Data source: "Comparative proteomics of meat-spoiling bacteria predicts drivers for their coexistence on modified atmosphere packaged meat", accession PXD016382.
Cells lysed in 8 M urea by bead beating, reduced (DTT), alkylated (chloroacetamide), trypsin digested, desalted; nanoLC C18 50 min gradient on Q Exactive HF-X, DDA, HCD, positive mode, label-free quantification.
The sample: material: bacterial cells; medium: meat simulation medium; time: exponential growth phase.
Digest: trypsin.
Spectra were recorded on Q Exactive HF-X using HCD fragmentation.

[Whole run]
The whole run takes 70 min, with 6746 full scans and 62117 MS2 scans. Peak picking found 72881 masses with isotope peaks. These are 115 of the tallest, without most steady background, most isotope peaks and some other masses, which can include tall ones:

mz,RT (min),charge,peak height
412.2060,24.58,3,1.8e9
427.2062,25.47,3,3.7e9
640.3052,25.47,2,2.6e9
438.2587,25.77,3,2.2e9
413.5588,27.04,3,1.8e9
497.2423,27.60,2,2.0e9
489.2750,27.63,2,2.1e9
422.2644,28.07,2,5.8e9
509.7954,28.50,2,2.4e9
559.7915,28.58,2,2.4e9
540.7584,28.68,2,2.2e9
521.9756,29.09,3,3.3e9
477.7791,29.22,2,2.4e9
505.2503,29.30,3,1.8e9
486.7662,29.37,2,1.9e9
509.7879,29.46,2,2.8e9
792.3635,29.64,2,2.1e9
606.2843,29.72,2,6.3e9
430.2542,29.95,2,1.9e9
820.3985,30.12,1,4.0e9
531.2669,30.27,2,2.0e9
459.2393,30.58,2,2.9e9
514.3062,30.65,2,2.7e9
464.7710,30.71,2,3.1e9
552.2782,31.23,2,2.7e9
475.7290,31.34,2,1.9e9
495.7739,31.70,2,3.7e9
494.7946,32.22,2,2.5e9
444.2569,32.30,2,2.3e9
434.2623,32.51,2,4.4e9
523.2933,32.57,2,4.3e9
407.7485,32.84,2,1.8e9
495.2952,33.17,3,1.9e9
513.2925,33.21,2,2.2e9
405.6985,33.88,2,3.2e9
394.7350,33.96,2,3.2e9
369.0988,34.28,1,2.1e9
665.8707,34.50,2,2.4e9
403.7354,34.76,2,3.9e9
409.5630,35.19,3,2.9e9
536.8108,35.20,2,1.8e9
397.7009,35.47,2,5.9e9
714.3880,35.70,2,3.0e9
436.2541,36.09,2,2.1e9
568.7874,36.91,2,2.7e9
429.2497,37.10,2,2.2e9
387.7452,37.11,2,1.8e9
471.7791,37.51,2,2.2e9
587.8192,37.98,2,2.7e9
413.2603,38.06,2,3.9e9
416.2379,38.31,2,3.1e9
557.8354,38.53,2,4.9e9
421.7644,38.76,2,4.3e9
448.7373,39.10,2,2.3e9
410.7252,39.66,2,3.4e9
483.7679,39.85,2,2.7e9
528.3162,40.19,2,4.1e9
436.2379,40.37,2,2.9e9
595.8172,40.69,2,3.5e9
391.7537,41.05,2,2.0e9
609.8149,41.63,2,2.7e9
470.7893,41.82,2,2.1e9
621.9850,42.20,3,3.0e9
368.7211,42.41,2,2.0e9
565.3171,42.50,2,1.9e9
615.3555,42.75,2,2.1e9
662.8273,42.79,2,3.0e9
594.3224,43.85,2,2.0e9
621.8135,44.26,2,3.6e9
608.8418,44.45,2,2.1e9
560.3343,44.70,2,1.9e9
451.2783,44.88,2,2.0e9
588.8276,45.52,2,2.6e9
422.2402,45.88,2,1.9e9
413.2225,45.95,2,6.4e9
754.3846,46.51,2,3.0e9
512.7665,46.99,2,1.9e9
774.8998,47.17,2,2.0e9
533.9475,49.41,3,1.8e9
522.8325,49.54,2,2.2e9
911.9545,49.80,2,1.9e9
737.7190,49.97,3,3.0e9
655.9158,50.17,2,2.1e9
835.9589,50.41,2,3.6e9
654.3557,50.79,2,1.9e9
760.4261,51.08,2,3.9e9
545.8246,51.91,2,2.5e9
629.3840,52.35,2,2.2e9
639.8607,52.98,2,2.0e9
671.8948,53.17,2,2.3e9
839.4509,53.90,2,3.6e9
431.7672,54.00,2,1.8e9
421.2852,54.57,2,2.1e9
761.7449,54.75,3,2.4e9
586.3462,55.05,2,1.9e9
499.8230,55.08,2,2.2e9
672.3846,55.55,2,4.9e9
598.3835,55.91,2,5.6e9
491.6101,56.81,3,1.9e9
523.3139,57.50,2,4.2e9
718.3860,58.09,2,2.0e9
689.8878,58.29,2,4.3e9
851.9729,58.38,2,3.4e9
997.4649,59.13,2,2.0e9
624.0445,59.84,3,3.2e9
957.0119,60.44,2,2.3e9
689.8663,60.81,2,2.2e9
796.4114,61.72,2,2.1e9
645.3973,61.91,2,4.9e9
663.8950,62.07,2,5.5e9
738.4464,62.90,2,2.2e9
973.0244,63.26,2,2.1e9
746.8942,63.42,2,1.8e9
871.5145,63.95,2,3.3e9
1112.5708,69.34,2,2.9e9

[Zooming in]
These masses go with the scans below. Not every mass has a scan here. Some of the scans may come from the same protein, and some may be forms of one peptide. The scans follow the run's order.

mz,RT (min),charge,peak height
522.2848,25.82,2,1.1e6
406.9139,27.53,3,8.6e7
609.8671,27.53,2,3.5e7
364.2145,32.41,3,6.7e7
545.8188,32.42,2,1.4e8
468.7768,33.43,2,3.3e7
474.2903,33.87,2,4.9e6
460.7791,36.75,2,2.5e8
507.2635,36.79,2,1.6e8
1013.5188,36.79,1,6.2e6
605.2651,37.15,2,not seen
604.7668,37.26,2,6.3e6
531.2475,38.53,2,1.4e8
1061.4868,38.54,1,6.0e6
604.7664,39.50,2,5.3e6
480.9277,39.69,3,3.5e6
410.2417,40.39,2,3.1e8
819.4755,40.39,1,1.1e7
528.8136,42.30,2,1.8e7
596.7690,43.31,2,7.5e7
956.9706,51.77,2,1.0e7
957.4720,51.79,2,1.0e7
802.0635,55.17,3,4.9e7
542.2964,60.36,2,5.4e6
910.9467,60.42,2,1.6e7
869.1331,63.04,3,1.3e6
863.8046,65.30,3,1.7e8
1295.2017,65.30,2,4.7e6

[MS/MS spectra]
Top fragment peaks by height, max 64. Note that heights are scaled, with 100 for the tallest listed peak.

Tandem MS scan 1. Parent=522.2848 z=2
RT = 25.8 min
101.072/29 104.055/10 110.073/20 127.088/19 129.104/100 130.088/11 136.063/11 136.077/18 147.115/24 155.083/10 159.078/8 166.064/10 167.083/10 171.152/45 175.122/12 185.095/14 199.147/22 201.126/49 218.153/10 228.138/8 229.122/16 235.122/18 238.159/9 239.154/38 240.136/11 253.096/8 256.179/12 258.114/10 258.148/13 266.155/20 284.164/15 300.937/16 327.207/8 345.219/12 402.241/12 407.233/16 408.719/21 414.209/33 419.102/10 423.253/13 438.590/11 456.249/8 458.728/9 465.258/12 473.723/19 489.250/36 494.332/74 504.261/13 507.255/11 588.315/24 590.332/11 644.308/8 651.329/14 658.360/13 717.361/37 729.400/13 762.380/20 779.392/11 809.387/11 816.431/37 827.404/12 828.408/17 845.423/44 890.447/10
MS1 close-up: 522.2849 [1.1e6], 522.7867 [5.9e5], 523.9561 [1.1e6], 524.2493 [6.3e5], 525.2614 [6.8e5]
Leading candidate: VVQEVGQER - 99%
Source protein: Alpha-glycerophosphate oxidase (CKN69_02140, A0A7Z8D185)
Peak identities: imm Q (101.072); a2 (171.152); y1 (175.122); b2 (199.147); b3 (327.207); b4 (456.249); y4 (489.250); y5 (588.315); y6 (717.361); y7-H2O (827.404); y7 (845.423)

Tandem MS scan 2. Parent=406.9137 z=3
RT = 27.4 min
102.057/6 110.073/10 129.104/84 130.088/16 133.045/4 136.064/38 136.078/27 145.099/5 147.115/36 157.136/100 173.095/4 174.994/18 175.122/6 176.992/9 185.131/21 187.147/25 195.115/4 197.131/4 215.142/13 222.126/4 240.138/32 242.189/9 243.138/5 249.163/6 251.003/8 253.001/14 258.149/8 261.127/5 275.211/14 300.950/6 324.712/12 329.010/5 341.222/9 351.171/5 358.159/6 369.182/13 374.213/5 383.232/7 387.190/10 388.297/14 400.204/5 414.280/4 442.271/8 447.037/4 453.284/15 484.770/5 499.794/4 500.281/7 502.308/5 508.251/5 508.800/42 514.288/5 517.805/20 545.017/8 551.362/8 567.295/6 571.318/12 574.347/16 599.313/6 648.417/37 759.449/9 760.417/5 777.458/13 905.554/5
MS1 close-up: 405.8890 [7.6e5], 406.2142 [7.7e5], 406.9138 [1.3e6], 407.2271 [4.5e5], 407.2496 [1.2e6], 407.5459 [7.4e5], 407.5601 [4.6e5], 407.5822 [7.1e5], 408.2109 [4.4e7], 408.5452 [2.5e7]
Leading candidate: AIEKEPYLKK - 50%; else ALEKEPYLKK - 50%
Source protein: Alpha-glycerophosphate oxidase (CKN69_02140, A0A7Z8D185)
Peak identities for the first candidate: imm E (102.057); y1-H2O (129.104); y1-NH3 (130.088); imm Y (136.078); y1 (147.115); a2 (157.136); b2 (185.131); int(IE-CO) (215.142); int(EK-H2O) (240.138); int(LK) (242.189); int(IE) (243.138); int(EK) (258.149); int(PY) (261.127); y2 (275.211); y5 2+ (324.712); int(EKE-H2O) (369.182); int(PYL) (374.213); y9 3+ (383.232); int(EKE) (387.190); y3 (388.297); a4 (414.280); b4 (442.271); y7 2+ (453.284); int(IEKE) (500.281); int(PYLK) (502.308); y8-H2O 2+ (508.800); y8 2+ (517.805); y4 (551.362); b5 (571.318); y9 2+ (574.347); y5 (648.417); y6-H2O (759.449); y6 (777.458); y7 (905.554)

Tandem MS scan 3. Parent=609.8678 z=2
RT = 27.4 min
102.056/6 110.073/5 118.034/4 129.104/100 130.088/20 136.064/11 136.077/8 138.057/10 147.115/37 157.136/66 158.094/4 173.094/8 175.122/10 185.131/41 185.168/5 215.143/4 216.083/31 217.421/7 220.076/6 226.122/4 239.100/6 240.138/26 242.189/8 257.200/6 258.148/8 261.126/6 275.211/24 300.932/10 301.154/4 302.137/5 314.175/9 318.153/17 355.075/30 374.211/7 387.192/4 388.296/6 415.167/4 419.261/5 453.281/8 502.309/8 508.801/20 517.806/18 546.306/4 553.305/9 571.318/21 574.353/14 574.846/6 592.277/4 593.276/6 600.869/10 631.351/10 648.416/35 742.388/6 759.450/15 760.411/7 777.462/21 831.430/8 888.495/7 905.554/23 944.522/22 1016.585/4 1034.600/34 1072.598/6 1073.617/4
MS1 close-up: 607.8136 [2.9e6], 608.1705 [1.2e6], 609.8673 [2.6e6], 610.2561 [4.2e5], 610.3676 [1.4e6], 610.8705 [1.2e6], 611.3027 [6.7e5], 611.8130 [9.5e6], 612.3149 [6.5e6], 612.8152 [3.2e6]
Leading candidate: AIEKEPYLKK - 50%; else ALEKEPYLKK - 50%
Source protein: Alpha-glycerophosphate oxidase (CKN69_02140, A0A7Z8D185)
Peak identities for the first candidate: imm E (102.056); y1-H2O (129.104); y1-NH3 (130.088); imm Y (136.077); y1 (147.115); a2 (157.136); b2 (185.131); int(EK-H2O) (240.138); int(LK) (242.189); y2-H2O (257.200); int(EK) (258.148); int(PY) (261.126); y2 (275.211); b3 (314.175); int(PYL) (374.211); int(EKE) (387.192); y3 (388.296); y7 2+ (453.281); int(PYLK) (502.309); y8-H2O 2+ (508.801); y8 2+ (517.806); b5-H2O (553.305); b5 (571.318); y9 2+ (574.353); precursor-H2O 2+ (600.869); y5 (648.416); y6-H2O (759.450); y6 (777.462); b7 (831.430); y7 (905.554); b8 (944.522); y8-H2O (1016.585); y8 (1034.600)

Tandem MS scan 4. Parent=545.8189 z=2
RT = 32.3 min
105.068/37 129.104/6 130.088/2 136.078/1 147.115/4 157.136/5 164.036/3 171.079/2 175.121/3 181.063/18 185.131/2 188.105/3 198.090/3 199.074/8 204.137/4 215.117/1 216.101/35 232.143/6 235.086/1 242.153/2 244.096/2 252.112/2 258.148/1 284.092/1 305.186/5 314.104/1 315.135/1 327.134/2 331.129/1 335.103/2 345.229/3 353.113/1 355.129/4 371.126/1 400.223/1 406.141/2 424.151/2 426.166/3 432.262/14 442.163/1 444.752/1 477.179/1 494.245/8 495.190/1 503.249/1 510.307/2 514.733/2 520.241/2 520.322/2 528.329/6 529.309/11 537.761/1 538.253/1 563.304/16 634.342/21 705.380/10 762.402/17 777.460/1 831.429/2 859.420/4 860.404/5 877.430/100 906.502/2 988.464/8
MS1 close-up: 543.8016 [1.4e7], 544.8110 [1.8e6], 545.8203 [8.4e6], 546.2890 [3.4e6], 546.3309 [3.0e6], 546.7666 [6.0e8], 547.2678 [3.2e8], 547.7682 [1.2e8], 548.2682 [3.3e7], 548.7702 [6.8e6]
Leading candidate: AIEKEPYLK - 45%; else ALEKEPYLK - 45%
Source protein: Alpha-glycerophosphate oxidase (CKN69_02140, A0A7Z8D185)
Peak identities for the first candidate: y1-H2O (129.104); y1-NH3 (130.088); imm Y (136.078); y1 (147.115); a2 (157.136); b2 (185.131); y7-H2O 2+ (444.752); y4 (520.322); y6 (777.460); b7 (831.429); y7 (906.502)
Another precursor seems to contribute: SQNGAAMSIGR, charge 2, m/z 546.28; its peaks: y1 (175.121); b2 (216.101); y2 (232.143); y3 (345.229); y4 (432.262); y5 (563.304); y6 (634.342); y7 (705.380); y8 (762.402); b9 (860.404)

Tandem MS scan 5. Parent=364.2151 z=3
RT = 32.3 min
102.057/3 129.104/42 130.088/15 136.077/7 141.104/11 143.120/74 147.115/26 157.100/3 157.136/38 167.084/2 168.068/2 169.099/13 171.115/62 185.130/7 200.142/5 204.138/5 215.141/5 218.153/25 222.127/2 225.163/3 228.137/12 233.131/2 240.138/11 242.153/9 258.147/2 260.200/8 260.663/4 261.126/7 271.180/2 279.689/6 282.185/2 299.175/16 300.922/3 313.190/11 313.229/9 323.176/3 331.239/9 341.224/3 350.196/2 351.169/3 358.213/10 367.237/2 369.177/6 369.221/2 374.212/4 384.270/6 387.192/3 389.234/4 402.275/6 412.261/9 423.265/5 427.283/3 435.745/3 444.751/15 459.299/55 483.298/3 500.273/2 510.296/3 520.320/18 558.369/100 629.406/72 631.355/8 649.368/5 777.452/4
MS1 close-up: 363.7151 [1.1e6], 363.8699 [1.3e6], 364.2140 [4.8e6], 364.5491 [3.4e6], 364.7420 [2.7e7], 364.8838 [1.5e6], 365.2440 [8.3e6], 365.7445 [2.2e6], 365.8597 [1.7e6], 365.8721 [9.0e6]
Leading candidate: AIEKEPYLK - 50%; else ALEKEPYLK - 50%
Source protein: Alpha-glycerophosphate oxidase (CKN69_02140, A0A7Z8D185)
Peak identities for the first candidate: imm E (102.057); y1-H2O (129.104); y1-NH3 (130.088); imm Y (136.077); y1 (147.115); a2 (157.136); b2 (185.130); y2 (260.200); y4 2+ (260.663); precursor-H2O 3+ (358.213); int(PYL) (374.212); int(EKE) (387.192); y6 2+ (389.234); y3 (423.265); y7-H2O 2+ (444.751); int(IEKE) (500.273); y8 2+ (510.296); y4 (520.320); y5-H2O (631.355); y5 (649.368); y6 (777.452)
Another precursor seems to contribute: VAVGAIAK, charge 2, m/z 364.74; its peaks: b2 (171.115); y2 (218.153); y3 (331.239); y4 (402.275); y5 (459.299); y6 (558.369); y7 (629.406)

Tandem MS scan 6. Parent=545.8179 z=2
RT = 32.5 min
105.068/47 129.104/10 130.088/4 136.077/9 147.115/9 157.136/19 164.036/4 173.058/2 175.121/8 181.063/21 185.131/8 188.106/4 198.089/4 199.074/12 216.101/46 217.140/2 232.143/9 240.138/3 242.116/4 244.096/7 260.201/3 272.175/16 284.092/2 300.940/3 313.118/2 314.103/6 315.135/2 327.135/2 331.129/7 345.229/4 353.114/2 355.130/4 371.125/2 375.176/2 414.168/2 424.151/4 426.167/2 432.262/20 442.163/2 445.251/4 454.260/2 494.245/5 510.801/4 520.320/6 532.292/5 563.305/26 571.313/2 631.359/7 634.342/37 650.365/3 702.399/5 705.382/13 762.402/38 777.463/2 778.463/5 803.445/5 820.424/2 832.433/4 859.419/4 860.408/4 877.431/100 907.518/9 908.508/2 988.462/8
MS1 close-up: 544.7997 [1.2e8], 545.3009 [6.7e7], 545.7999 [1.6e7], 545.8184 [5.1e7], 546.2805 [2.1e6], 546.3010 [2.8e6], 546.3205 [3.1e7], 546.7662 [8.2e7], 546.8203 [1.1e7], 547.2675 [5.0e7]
Leading candidate: AIEKEPYLK - 45%; else ALEKEPYLK - 45%
Source protein: Alpha-glycerophosphate oxidase (CKN69_02140, A0A7Z8D185)
Peak identities for the first candidate: y1-H2O (129.104); y1-NH3 (130.088); imm Y (136.077); y1 (147.115); a2 (157.136); b2 (185.131); y2 (260.201); y4 (520.320); b5 (571.313); y5-H2O (631.359); b6-H2O (650.365); y6 (777.463)
Another precursor seems to contribute: SQNGAAMSIGR, charge 2, m/z 546.28; its peaks: y1 (175.121); b2 (216.101); y2 (232.143); y3 (345.229); y4 (432.262); y5 (563.305); y6 (634.342); y7 (705.382); y8 (762.402); b9 (860.408)

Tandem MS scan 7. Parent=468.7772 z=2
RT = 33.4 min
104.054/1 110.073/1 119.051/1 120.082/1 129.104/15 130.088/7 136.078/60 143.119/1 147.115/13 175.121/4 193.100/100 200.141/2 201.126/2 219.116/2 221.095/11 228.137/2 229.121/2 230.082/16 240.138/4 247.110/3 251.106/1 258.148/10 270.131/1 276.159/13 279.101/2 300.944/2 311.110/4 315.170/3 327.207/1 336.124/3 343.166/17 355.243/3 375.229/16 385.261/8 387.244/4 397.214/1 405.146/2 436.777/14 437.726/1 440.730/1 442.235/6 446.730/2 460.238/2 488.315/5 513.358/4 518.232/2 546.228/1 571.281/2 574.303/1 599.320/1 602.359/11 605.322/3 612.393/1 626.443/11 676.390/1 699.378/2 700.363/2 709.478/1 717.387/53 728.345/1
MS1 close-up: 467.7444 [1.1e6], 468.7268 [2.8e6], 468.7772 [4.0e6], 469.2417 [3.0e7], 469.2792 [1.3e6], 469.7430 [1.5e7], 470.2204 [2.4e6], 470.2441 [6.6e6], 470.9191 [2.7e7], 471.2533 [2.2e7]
Leading candidate: YM[+15.9949]LKPLR - 99%
Source protein: Alpha-glycerophosphate oxidase (CKN69_02140, A0A7Z8D185)
Peak identities: imm M (104.054); imm Y (136.078); y1 (175.121); b2-CH4SO (247.110); b2 (311.110); y6-CH4SO 2+ (355.243); y3 (385.261); y6 2+ (387.244); precursor-CH4SO 2+ (436.777); y4 (513.358); y5 (626.443); y6-CH4SO (709.478)
Another precursor seems to contribute: GYDNIVEK, charge 2, m/z 469.24; its peaks: y1 (147.115); b2 (221.095); y2 (276.159); b3 (336.124); y3 (375.229); y4 (488.315); y5 (602.359); y6 (717.387)

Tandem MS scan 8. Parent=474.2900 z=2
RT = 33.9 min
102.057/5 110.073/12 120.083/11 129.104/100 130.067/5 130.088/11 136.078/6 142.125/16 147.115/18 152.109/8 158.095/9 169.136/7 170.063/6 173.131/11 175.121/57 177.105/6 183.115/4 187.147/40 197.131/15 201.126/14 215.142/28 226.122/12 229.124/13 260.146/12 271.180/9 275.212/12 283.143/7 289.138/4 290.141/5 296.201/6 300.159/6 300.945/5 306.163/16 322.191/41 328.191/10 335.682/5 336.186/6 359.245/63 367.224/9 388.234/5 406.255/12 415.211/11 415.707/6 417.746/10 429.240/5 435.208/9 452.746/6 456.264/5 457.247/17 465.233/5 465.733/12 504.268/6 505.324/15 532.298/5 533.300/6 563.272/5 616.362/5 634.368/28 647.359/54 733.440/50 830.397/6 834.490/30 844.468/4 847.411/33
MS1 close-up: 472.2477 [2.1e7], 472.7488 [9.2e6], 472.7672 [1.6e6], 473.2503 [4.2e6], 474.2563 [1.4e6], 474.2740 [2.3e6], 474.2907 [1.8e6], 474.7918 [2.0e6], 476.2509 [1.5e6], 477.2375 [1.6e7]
Leading candidate: LTVEVMKK - 99%
Source protein: Alpha-glycerophosphate oxidase (CKN69_02140, A0A7Z8D185)
Peak identities: imm E (102.057); y1-H2O (129.104); y1-NH3 (130.088); y1 (147.115); a2 (187.147); b2-H2O (197.131); b2 (215.142); y2 (275.212); b3-H2O (296.201); int(VEV) (328.191); y6 2+ (367.224); y3 (406.255); y7 2+ (417.746); int(TVEV) (429.240); y4 (505.324); y5-H2O (616.362); y5 (634.368); y6 (733.440); y7 (834.490)

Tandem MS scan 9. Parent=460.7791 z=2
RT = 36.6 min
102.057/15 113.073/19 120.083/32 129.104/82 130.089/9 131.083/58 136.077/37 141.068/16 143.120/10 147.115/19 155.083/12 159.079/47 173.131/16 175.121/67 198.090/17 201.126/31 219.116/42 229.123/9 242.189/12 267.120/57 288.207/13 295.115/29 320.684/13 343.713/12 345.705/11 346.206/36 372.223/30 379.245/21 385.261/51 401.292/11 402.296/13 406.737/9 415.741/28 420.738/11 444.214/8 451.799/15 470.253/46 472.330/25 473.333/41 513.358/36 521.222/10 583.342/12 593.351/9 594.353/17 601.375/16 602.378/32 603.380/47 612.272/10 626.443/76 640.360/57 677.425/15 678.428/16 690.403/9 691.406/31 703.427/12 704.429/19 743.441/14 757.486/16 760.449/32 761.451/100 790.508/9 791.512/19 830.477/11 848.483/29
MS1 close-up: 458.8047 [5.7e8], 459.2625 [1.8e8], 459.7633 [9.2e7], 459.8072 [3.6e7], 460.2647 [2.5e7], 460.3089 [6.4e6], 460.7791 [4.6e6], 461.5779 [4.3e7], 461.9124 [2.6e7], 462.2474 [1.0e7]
Against scan 7, this peptide measures about 16.00 Da lighter. Recurring here: scan 7's y1, y3, y4 and y5. Moved by the same mass, divided by the ion's charge: that scan's b2 to 295.115, y6 2+ to 379.245.
Leading candidate: YMLKPLR - 99%
Source protein: Alpha-glycerophosphate oxidase (CKN69_02140, A0A7Z8D185)
Peak identities: imm Y (136.077); y1 (175.121); a2 (267.120); y2 (288.207); b2 (295.115); y6 2+ (379.245); y3 (385.261); y4 (513.358); y5 (626.443); y6 (757.486)

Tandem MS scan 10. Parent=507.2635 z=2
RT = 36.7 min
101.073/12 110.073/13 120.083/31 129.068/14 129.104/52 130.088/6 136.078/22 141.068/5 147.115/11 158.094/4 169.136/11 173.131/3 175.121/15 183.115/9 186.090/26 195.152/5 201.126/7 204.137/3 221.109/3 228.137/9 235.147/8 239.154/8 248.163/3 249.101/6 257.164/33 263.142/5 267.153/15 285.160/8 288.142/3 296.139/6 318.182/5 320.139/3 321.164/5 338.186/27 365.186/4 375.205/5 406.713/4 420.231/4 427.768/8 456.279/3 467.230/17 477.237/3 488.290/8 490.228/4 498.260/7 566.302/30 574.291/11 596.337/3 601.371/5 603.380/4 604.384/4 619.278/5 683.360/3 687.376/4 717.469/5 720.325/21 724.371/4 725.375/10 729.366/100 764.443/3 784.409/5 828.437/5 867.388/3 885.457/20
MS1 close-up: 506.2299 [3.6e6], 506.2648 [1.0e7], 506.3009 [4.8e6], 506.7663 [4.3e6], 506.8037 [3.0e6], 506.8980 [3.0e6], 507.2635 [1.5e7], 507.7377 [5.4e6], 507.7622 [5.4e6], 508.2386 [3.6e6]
Leading candidate: GAGVYVEYR - 99%
Source protein: Alpha-glycerophosphate oxidase (CKN69_02140, A0A7Z8D185)
Peak identities: a2 (101.073); b2 (129.068); imm Y (136.078); a3 (158.094); y1 (175.121); b3 (186.090); int(AGV) (228.137); int(VY-CO) (235.147); a4 (257.164); int(VY) (263.142); b4 (285.160); y2-NH3 (321.164); y2 (338.186); y5 2+ (365.186); y3 (467.230); precursor-H2O 2+ (498.260); y4 (566.302); y5 (729.366); y6 (828.437); y7 (885.457)

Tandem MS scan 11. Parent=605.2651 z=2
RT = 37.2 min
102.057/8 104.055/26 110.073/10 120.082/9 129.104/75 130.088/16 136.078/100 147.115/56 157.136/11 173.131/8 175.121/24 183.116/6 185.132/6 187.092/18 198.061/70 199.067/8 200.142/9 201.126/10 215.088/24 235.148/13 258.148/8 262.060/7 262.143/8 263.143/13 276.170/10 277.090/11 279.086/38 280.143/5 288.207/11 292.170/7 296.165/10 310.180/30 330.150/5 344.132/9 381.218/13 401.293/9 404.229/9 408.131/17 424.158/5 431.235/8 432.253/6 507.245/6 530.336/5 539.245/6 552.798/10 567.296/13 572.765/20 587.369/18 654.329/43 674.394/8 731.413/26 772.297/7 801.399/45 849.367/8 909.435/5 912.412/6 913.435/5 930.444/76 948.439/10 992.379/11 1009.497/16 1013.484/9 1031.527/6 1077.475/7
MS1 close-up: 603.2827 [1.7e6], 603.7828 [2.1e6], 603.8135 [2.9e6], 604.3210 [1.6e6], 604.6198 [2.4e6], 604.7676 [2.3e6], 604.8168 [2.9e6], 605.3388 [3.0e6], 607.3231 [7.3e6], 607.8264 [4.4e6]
Leading candidate: MM[+15.9949]EFSYQTR picked at isotope +1 - 98%
Source protein: Alpha-glycerophosphate oxidase (CKN69_02140, A0A7Z8D185)
Peak identities: imm E (102.057); imm M (104.055); imm F (120.082); imm Y (136.078); y1 (175.121); b2-CH4SO (215.088); y2 (276.170); b2 (279.086); b3-CH4SO (344.132); y3 (404.229); b3 (408.131); int(M[+15.9949]EF) (424.158); y8-CH4SO 2+ (507.245); y8 2+ (539.245); y4 (567.296); precursor-CH4SO 2+ (572.765); y5 (654.329); y6 (801.399); y7 (930.444); y8-CH4SO (1013.484); y8 (1077.475)

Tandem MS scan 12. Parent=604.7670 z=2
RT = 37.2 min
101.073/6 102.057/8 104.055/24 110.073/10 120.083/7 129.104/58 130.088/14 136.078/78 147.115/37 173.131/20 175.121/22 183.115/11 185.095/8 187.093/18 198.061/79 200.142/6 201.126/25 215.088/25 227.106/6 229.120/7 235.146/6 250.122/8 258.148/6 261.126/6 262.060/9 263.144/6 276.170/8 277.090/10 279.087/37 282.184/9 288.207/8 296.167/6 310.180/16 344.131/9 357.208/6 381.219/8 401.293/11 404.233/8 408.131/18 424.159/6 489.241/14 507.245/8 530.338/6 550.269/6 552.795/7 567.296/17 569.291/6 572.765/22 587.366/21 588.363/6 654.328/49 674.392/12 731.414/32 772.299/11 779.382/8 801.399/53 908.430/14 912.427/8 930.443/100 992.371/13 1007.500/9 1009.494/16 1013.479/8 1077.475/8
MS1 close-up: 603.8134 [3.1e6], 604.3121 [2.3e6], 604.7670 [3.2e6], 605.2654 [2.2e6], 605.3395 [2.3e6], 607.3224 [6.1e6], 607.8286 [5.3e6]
Leading candidate: MM[+15.9949]EFSYQTR - 90%; else M[+15.9949]MEFSYQTR - 5%
Source protein: Alpha-glycerophosphate oxidase (CKN69_02140, A0A7Z8D185)
Peak identities for the first candidate: imm Q (101.073); imm E (102.057); imm M (104.055); imm F (120.083); imm Y (136.078); y1 (175.121); b2-CH4SO (215.088); y2 (276.170); b2 (279.087); b3-CH4SO (344.131); y3 (404.233); b3 (408.131); int(M[+15.9949]EF) (424.159); y4-NH3 (550.269); y4 (567.296); precursor-CH4SO 2+ (572.765); y5 (654.328); y6 (801.399); y7-H2O (912.427); y7 (930.443); y8-CH4SO (1013.479); y8 (1077.475)

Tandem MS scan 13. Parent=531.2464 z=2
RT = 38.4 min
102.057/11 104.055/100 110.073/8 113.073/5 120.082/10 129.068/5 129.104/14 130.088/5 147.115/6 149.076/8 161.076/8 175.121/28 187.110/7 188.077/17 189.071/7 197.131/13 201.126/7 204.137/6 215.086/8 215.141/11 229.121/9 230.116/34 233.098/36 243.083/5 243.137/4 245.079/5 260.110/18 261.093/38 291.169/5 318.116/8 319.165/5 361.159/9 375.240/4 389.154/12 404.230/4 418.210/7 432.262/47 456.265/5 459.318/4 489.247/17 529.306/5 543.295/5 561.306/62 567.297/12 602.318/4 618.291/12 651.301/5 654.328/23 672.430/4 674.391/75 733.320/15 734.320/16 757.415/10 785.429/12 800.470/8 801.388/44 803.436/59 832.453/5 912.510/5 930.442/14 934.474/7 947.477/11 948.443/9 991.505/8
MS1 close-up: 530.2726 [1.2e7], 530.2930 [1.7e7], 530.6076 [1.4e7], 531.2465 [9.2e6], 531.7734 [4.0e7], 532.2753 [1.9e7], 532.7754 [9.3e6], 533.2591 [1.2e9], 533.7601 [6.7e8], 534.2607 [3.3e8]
Against scan 12, this peptide measures about 147.04 Da lighter. The peaks in common include that scan's y1, y3, y4, y5 and y7. Moved by the same mass: that scan's b3 to 261.093 (b2 here).
Leading candidate: MEFSYQTR - 99%
Source protein: Alpha-glycerophosphate oxidase (CKN69_02140, A0A7Z8D185)
Peak identities: imm E (102.057); imm M (104.055); imm F (120.082); y1 (175.121); a2 (233.098); b2-H2O (243.083); b2 (261.093); y3 (404.230); y4 (567.297); y5 (654.328); y7 (930.442)
Another precursor seems to contribute: AGMELEGTVR, charge 2, m/z 531.77; its peaks: b2 (129.068); b3 (260.110); y3 (375.240); b4 (389.154); y4 (432.262); y5 (561.306); y6 (674.391); y7 (803.436); y8 (934.474); y9 (991.505)

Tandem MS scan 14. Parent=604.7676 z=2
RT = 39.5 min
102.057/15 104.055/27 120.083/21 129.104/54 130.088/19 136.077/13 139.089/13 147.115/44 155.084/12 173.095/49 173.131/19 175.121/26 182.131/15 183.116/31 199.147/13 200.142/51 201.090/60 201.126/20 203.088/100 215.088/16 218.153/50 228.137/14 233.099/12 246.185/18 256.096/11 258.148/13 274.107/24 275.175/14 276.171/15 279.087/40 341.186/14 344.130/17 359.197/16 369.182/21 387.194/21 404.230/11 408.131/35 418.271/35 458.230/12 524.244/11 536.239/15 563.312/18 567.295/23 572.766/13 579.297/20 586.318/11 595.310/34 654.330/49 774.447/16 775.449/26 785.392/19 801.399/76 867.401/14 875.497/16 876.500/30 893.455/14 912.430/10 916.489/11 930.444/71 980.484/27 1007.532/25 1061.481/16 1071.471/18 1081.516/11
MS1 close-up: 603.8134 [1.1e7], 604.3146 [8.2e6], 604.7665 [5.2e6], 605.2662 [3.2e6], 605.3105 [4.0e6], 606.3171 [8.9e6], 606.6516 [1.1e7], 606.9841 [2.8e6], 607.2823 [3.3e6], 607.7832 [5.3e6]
Same precursor as scan 12, but 2 min later. A modification may sit on another residue here, which would move the fragments between the two sites. Shared peaks include that scan's b3, y1, y2, y3, y4, y5, y6 and y7.
Leading candidate: M[+15.9949]MEFSYQTR - 85%; else MM[+15.9949]EFSYQTR - 10%
Source protein: Alpha-glycerophosphate oxidase (CKN69_02140, A0A7Z8D185)
Peak identities for the first candidate: imm E (102.057); imm M (104.055); imm F (120.083); imm Y (136.077); y1 (175.121); b2-CH4SO (215.088); y2 (276.171); b2 (279.087); b3-CH4SO (344.130); y3 (404.230); b3 (408.131); y4 (567.295); precursor-CH4SO 2+ (572.766); y5 (654.330); y6 (801.399); y7-H2O (912.430); y7 (930.444); y8 (1061.481)

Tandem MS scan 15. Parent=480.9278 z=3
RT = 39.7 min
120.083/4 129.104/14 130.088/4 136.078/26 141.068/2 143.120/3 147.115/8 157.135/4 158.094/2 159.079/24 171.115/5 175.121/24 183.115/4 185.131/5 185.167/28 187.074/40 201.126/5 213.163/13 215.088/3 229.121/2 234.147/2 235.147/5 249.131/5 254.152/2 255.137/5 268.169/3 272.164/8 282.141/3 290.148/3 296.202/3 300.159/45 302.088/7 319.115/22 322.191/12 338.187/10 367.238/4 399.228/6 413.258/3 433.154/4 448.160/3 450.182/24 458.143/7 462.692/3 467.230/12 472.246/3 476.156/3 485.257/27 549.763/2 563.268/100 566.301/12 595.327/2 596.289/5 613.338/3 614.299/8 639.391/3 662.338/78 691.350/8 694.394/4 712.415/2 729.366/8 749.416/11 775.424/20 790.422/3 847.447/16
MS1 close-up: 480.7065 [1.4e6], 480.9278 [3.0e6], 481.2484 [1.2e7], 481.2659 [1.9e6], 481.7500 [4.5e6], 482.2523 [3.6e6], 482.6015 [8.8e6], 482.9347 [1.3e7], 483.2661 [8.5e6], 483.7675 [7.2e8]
Compared with scan 10, this peptide measures about 427.25 Da heavier. Recurring here: scan 10's y1, y2, y3, y4 and y5. Shifted by that mass: that scan's b3 to 613.338 (b7 here), b4 to 712.415 (b8 here).
Leading candidate: EGLKGAGVYVEYR - 98%
Source protein: Alpha-glycerophosphate oxidase (CKN69_02140, A0A7Z8D185)
Peak identities: imm Y (136.078); y1-NH3 (158.094); a2 (159.079); y1 (175.121); b2 (187.074); a3 (272.164); b3 (300.159); y2 (338.187); y3 (467.230); y4 (566.301); b7-H2O (595.327); b7 (613.338); b8-H2O (694.394); b8 (712.415); y5 (729.366)

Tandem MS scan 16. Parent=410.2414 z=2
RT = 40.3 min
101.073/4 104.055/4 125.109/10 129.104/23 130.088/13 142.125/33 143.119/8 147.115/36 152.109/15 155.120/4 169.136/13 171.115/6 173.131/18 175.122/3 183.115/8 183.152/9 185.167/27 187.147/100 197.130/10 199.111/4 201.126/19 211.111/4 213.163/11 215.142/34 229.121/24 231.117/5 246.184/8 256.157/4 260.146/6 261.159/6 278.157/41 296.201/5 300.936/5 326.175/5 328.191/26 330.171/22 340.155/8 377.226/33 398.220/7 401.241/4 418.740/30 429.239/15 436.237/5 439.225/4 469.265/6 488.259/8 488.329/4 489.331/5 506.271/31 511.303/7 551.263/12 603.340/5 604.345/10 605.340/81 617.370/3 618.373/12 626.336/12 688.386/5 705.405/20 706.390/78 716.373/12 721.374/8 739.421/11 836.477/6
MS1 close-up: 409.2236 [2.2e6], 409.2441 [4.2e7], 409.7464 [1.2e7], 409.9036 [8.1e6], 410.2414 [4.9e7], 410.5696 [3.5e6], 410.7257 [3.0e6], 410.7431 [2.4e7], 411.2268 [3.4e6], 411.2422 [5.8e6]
Against scan 8, this peptide measures about 128.10 Da lighter. The peaks in common include that scan's b2 and y1. Shifted by that mass: scan 8's y3 to 278.157 (y2 here), y4 to 377.226 (y3 here), y5 to 506.271 (y4 here), y6 to 605.340 (y5 here), y7 to 706.390 (y6 here).
Leading candidate: LTVEVMK - 99%
Source protein: Alpha-glycerophosphate oxidase (CKN69_02140, A0A7Z8D185)
Peak identities: imm M (104.055); y1-H2O (129.104); y1-NH3 (130.088); y1 (147.115); int(TV-CO) (173.131); int(TV-H2O) (183.115); a2 (187.147); b2-H2O (197.130); int(TV) (201.126); int(VE-H2O) (211.111); b2 (215.142); int(VE) (229.121); int(VM) (231.117); y2-H2O (260.146); y2 (278.157); b3-H2O (296.201); int(VEV) (328.191); int(TVE) (330.171); y3 (377.226); int(TVEV) (429.239); y4-H2O (488.259); y4 (506.271); y5 (605.340); y6 (706.390)

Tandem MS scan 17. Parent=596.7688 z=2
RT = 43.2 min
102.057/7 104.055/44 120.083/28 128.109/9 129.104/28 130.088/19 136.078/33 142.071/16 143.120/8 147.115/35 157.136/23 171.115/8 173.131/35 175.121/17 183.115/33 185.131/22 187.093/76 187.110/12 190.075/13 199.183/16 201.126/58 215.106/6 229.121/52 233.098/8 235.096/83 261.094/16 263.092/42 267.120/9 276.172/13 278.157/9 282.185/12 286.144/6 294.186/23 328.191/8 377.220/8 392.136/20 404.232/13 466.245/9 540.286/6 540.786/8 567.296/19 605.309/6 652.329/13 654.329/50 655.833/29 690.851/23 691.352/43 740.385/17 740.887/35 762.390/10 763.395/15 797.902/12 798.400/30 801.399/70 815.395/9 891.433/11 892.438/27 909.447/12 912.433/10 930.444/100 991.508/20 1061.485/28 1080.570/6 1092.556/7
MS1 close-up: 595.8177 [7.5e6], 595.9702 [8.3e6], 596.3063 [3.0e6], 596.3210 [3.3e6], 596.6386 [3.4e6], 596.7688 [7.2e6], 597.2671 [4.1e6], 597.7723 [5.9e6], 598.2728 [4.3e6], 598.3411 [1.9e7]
Against scan 12, this peptide measures about 16.00 Da lighter. The peaks in common include scan 12's y1, y2, y3, y4, y5, y6 and y7. Shifted by that mass: that scan's b2 to 263.092, b3 to 392.136, y8 to 1061.485.
Leading candidate: MMEFSYQTR - 99%
Source protein: Alpha-glycerophosphate oxidase (CKN69_02140, A0A7Z8D185)
Peak identities: imm E (102.057); imm M (104.055); imm F (120.083); imm Y (136.078); y1 (175.121); a2 (235.096); b2 (263.092); y2 (276.172); b3 (392.136); y3 (404.232); y4 (567.296); y5 (654.329); y6 (801.399); y7-H2O (912.433); y7 (930.444); y8 (1061.485)

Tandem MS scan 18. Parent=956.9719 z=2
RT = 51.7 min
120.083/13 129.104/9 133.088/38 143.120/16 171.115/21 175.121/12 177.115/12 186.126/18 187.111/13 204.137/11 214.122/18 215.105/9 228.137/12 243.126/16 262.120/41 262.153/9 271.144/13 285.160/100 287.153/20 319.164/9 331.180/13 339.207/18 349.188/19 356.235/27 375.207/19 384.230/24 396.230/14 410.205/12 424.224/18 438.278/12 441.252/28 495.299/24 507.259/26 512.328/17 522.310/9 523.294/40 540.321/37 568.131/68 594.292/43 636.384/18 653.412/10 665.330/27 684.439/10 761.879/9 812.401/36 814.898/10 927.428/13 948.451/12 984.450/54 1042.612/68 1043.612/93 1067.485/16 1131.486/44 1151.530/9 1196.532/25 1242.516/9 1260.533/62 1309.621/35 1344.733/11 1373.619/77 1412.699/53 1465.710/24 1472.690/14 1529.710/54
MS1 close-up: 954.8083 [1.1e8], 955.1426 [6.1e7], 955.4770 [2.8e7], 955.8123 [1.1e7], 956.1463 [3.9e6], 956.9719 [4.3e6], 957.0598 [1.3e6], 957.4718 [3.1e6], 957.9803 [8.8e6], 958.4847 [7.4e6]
Leading candidate: GLNVGVLEM[+15.9949]GDFASGTSSR - 99%
Source protein: Alpha-glycerophosphate oxidase (CKN69_02140, A0A7Z8D185)
Peak identities: imm F (120.083); a2 (143.120); b2 (171.115); y1 (175.121); int(NV-CO) (186.126); int(NV) (214.122); int(LN) (228.137); y2 (262.153); int(NVG) (271.144); b3 (285.160); y3-H2O (331.180); y3 (349.188); a4 (356.235); b4 (384.230); b5-NH3 (424.224); b5 (441.252); y5 (507.259); a6 (512.328); b6-H2O (522.310); b6-NH3 (523.294); b6 (540.321); y6 (594.292); b7-NH3 (636.384); b7 (653.412); y7 (665.330); y8 (812.401); y16 2+ (814.898); y9 (927.428); precursor-NH3 2+ (948.451); y10 (984.450); y11-CH4SO (1067.485); y11 (1131.486); y12-CH4SO (1196.532); y12-H2O (1242.516); y12 (1260.533); y13-CH4SO (1309.621); y13 (1373.619); y15-CH4SO (1465.710); y14 (1472.690); y15 (1529.710)

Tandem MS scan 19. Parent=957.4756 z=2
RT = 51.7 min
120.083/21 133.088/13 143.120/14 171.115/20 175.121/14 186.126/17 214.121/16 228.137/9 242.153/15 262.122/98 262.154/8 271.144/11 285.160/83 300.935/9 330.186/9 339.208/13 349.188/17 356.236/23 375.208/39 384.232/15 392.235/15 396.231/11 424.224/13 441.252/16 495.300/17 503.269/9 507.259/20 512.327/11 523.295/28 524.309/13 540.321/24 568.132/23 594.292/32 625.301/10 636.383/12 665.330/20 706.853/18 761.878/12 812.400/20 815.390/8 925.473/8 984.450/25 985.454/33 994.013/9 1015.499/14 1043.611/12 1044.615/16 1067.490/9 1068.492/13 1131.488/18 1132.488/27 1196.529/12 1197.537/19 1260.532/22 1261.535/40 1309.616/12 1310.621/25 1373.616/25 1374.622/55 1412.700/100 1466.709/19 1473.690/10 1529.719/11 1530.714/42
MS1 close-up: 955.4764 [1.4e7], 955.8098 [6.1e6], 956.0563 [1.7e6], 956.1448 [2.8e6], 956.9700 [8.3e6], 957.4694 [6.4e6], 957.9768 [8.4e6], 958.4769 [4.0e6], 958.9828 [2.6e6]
Leading candidate: GLNVGVLEM[+15.9949]GDFASGTSSR picked at isotope +1 - 99%
Source protein: Alpha-glycerophosphate oxidase (CKN69_02140, A0A7Z8D185)
Peak identities: imm F (120.083); a2 (143.120); b2 (171.115); y1 (175.121); y2 (262.154); int(NVG) (271.144); b3 (285.160); y3 (349.188); a4 (356.236); b4 (384.232); b5-NH3 (424.224); b5 (441.252); y5 (507.259); a6 (512.327); b6-NH3 (523.295); b6 (540.321); y6 (594.292); b7-NH3 (636.383); y7 (665.330); y8 (812.400); y10 (984.450); y10 isotope (985.454); y11-CH4SO (1067.490); y11-CH4SO isotope (1068.492); y11 (1131.488); y11 isotope (1132.488); y12-CH4SO (1196.529); y12-CH4SO isotope (1197.537); y12 (1260.532); y12 isotope (1261.535); y13-CH4SO (1309.616); y13-CH4SO isotope (1310.621); y13 (1373.616); y13 isotope (1374.622); y15 (1529.719); y15 isotope (1530.714)

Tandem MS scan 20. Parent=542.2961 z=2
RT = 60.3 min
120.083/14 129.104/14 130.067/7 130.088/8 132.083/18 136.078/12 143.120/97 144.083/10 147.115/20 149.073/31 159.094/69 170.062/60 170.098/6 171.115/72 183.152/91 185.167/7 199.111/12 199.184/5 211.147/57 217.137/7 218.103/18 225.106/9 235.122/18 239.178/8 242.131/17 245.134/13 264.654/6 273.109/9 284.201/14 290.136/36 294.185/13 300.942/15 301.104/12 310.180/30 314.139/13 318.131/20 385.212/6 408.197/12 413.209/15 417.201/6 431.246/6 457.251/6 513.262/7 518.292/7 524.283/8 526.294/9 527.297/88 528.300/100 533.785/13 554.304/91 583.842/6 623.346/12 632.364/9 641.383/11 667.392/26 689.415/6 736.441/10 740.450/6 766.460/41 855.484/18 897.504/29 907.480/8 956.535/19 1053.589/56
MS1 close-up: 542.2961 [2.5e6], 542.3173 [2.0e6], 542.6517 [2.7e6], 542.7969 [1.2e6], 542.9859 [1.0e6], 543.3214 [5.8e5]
Leading candidate: WMVLPFYK - 99%
Source protein: Alpha-glycerophosphate oxidase (CKN69_02140, A0A7Z8D185)
Peak identities: imm F (120.083); y1-H2O (129.104); y1-NH3 (130.088); imm Y (136.078); y1 (147.115); imm W (159.094); a2 (290.136); y2 (310.180); b2 (318.131); int(PFY) (408.197); b3 (417.201); y3 (457.251); precursor-NH3 2+ (533.785); y4 (554.304); y5 (667.392); y6 (766.460); y7 (897.504)

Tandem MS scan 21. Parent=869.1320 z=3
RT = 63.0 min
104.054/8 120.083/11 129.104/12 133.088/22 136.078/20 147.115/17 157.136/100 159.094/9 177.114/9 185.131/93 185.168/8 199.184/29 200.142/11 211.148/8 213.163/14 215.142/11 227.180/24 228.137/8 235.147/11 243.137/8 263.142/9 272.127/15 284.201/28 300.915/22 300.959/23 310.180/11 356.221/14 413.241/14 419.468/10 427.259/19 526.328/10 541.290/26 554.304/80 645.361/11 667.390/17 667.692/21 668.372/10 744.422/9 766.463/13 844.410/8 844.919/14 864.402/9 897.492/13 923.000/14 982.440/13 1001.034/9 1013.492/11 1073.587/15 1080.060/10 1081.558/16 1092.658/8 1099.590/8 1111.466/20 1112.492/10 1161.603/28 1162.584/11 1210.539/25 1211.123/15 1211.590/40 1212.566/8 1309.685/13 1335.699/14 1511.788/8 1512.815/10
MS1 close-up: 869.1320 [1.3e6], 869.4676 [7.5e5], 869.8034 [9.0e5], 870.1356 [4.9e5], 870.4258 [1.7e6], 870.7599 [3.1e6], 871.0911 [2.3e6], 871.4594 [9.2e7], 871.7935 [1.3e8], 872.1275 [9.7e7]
Against scan 20, the neutral mass is about 1521.80 Da heavier. Recurring here: scan 20's y1, y2, y4, y5 and y6.
Leading candidate: AIVYENAPHVTTPLWM[+15.9949]VLPFYK - 95%
Source protein: Alpha-glycerophosphate oxidase (CKN69_02140, A0A7Z8D185)
Peak identities: imm M (104.054); imm F (120.083); y1-H2O (129.104); imm Y (136.078); y1 (147.115); a2 (157.136); imm W (159.094); b2 (185.131); int(IV-CO) (185.168); int(PL) (211.148); int(IV) (213.163); int(VY-CO) (235.147); int(VY) (263.142); b3 (284.201); y2 (310.180); int(TTPL) (413.241); y4 (554.304); y5 (667.390); y6 (766.463); y15 2+ (923.000); y18 2+ (1080.060); y8 (1099.590); y19 2+ (1161.603); y20 2+ (1211.123); y12 (1511.788)

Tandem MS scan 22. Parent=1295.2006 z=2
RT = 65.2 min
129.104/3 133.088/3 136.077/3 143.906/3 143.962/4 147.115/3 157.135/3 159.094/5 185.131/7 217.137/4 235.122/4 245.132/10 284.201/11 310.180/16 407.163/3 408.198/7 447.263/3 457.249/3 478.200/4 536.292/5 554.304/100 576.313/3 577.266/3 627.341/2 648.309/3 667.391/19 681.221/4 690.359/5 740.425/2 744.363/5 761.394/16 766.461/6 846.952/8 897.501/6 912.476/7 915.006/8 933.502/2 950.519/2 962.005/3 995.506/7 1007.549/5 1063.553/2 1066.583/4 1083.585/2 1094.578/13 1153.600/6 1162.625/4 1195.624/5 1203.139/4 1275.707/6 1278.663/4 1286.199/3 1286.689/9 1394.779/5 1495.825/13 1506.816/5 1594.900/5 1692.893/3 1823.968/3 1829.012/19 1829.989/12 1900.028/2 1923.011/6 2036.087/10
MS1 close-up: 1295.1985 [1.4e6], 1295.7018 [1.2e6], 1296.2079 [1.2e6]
Against scan 21, the neutral mass is about 15.99 Da lighter. Recurring here: scan 21's b2, b3, y1, y2, y4, y5 and y6. Moved by the same mass, divided by the ion's charge: that scan's y8 to 1083.585, y12 to 1495.825, y15 2+ to 915.006, y19 2+ to 1153.600, y20 2+ to 1203.139.
Leading candidate: AIVYENAPHVTTPLWMVLPFYK - 99%
Source protein: Alpha-glycerophosphate oxidase (CKN69_02140, A0A7Z8D185)
Peak identities: y1-H2O (129.104); imm Y (136.077); y1 (147.115); a2 (157.135); imm W (159.094); b2 (185.131); int(PF-CO) (217.137); int(PH) (235.122); int(PF) (245.132); b3 (284.201); y2 (310.180); int(YEN) (407.163); int(PFY) (408.198); b4 (447.263); y3 (457.249); int(YENA) (478.200); y4-H2O (536.292); y4 (554.304); b5 (576.313); int(PLWMV) (627.341); y5 (667.391); b6 (690.359); int(PLWMVL) (740.425); b7-NH3 (744.363); b7 (761.394); y6 (766.461); b15 2+ (846.952); y7 (897.501); b16 2+ (912.476); y15 2+ (915.006); y16 2+ (950.519); b17 2+ (962.005); b9 (995.506); y17 2+ (1007.549); y18-NH3 2+ (1063.553); a10 (1066.583); y8 (1083.585); b10 (1094.578); y19 2+ (1153.600); b11 (1195.624); y20 2+ (1203.139); b12-H2O (1278.663); precursor-H2O 2+ (1286.199); precursor-NH3 2+ (1286.689); y11 (1394.779); y12 (1495.825); b14 (1506.816); y13 (1594.900); b15 (1692.893); y15 (1829.012); y16 (1900.028); b17 (1923.011); b18 (2036.087)

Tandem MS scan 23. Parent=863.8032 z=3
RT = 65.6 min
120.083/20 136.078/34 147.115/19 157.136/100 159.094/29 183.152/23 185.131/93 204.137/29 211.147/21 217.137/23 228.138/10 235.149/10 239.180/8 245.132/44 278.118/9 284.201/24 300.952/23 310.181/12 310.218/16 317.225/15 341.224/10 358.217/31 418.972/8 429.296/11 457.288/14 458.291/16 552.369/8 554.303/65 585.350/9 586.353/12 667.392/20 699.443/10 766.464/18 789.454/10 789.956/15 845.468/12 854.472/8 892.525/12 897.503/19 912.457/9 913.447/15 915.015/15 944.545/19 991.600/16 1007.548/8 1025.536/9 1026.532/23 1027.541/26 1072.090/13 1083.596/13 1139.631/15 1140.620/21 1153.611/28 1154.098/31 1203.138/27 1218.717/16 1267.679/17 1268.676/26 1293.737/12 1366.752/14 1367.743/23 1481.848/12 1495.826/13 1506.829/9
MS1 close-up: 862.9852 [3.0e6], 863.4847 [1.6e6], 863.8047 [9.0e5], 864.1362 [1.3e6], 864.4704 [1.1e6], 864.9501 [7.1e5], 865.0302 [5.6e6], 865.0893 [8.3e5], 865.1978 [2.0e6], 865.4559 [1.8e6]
Same neutral mass as scan 22, in a different charge state and at about the same time. Recurring here: that scan's y6, y7, y8, y12, y15 2+, y17 2+, y19 2+ and y20 2+.
Leading candidate: AIVYENAPHVTTPLWMVLPFYK - 90%
Source protein: Alpha-glycerophosphate oxidase (CKN69_02140, A0A7Z8D185)
Peak identities: imm F (120.083); imm Y (136.078); y1 (147.115); a2 (157.136); imm W (159.094); int(PL-CO) (183.152); b2 (185.131); int(PL) (211.147); int(PF-CO) (217.137); int(PF) (245.132); b3 (284.201); y2 (310.181); int(VLP) (310.218); int(LPF) (358.217); int(VLPF) (457.288); y4 (554.303); y5 (667.392); y6 (766.464); y7 (897.503); y15 2+ (915.015); y17 2+ (1007.548); y8 (1083.596); b20 2+ (1140.620); y19 2+ (1153.611); y20 2+ (1203.138); y10 (1293.737); y12 (1495.826); b14 (1506.829)

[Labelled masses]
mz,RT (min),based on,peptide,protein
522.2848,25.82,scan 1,VVQEVGQER,Alpha-glycerophosphate oxidase (A0A7Z8D185)
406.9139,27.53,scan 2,AIEKEPYLKK (I or L uncertain),Alpha-glycerophosphate oxidase (A0A7Z8D185)
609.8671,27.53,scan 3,AIEKEPYLKK (I or L uncertain),Alpha-glycerophosphate oxidase (A0A7Z8D185)
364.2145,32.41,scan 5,AIEKEPYLK (I or L uncertain),Alpha-glycerophosphate oxidase (A0A7Z8D185)
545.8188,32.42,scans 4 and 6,AIEKEPYLK (I or L uncertain),Alpha-glycerophosphate oxidase (A0A7Z8D185)
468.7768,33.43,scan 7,YM[+15.9949]LKPLR,Alpha-glycerophosphate oxidase (A0A7Z8D185)
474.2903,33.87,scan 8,LTVEVMKK,Alpha-glycerophosphate oxidase (A0A7Z8D185)
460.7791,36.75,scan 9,YMLKPLR,Alpha-glycerophosphate oxidase (A0A7Z8D185)
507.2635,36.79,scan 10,GAGVYVEYR,Alpha-glycerophosphate oxidase (A0A7Z8D185)
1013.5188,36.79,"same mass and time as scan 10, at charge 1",GAGVYVEYR,Alpha-glycerophosphate oxidase (A0A7Z8D185)
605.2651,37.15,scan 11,MM[+15.9949]EFSYQTR picked at isotope +1,Alpha-glycerophosphate oxidase (A0A7Z8D185)
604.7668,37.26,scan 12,MM[+15.9949]EFSYQTR (site uncertain),Alpha-glycerophosphate oxidase (A0A7Z8D185)
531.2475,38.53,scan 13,MEFSYQTR,Alpha-glycerophosphate oxidase (A0A7Z8D185)
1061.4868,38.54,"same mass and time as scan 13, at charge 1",MEFSYQTR,Alpha-glycerophosphate oxidase (A0A7Z8D185)
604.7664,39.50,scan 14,M[+15.9949]MEFSYQTR (site uncertain),Alpha-glycerophosphate oxidase (A0A7Z8D185)
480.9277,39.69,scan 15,EGLKGAGVYVEYR,Alpha-glycerophosphate oxidase (A0A7Z8D185)
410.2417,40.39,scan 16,LTVEVMK,Alpha-glycerophosphate oxidase (A0A7Z8D185)
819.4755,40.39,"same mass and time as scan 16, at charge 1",LTVEVMK,Alpha-glycerophosphate oxidase (A0A7Z8D185)
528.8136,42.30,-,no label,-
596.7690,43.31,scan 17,MMEFSYQTR,Alpha-glycerophosphate oxidase (A0A7Z8D185)
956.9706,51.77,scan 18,GLNVGVLEM[+15.9949]GDFASGTSSR,Alpha-glycerophosphate oxidase (A0A7Z8D185)
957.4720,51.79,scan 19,GLNVGVLEM[+15.9949]GDFASGTSSR picked at isotope +1,Alpha-glycerophosphate oxidase (A0A7Z8D185)
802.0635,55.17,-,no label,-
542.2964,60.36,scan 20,WMVLPFYK,Alpha-glycerophosphate oxidase (A0A7Z8D185)
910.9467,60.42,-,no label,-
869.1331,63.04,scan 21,AIVYENAPHVTTPLWM[+15.9949]VLPFYK,Alpha-glycerophosphate oxidase (A0A7Z8D185)
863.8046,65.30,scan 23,AIVYENAPHVTTPLWMVLPFYK,Alpha-glycerophosphate oxidase (A0A7Z8D185)
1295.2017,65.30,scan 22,AIVYENAPHVTTPLWMVLPFYK,Alpha-glycerophosphate oxidase (A0A7Z8D185)

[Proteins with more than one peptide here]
- Scans 1, 2, 3, 4, 5, 6, 7, 8, 9, 10, 11, 12, 13, 14, 15, 16, 17, 18, 19, 20, 21, 22 and 23: 13 peptides of Alpha-glycerophosphate oxidase (CKN69_02140, A0A7Z8D185). These scans cover residues 1-9, 43-61, 80-110, 139-168 and 174-181 of its 551 residues.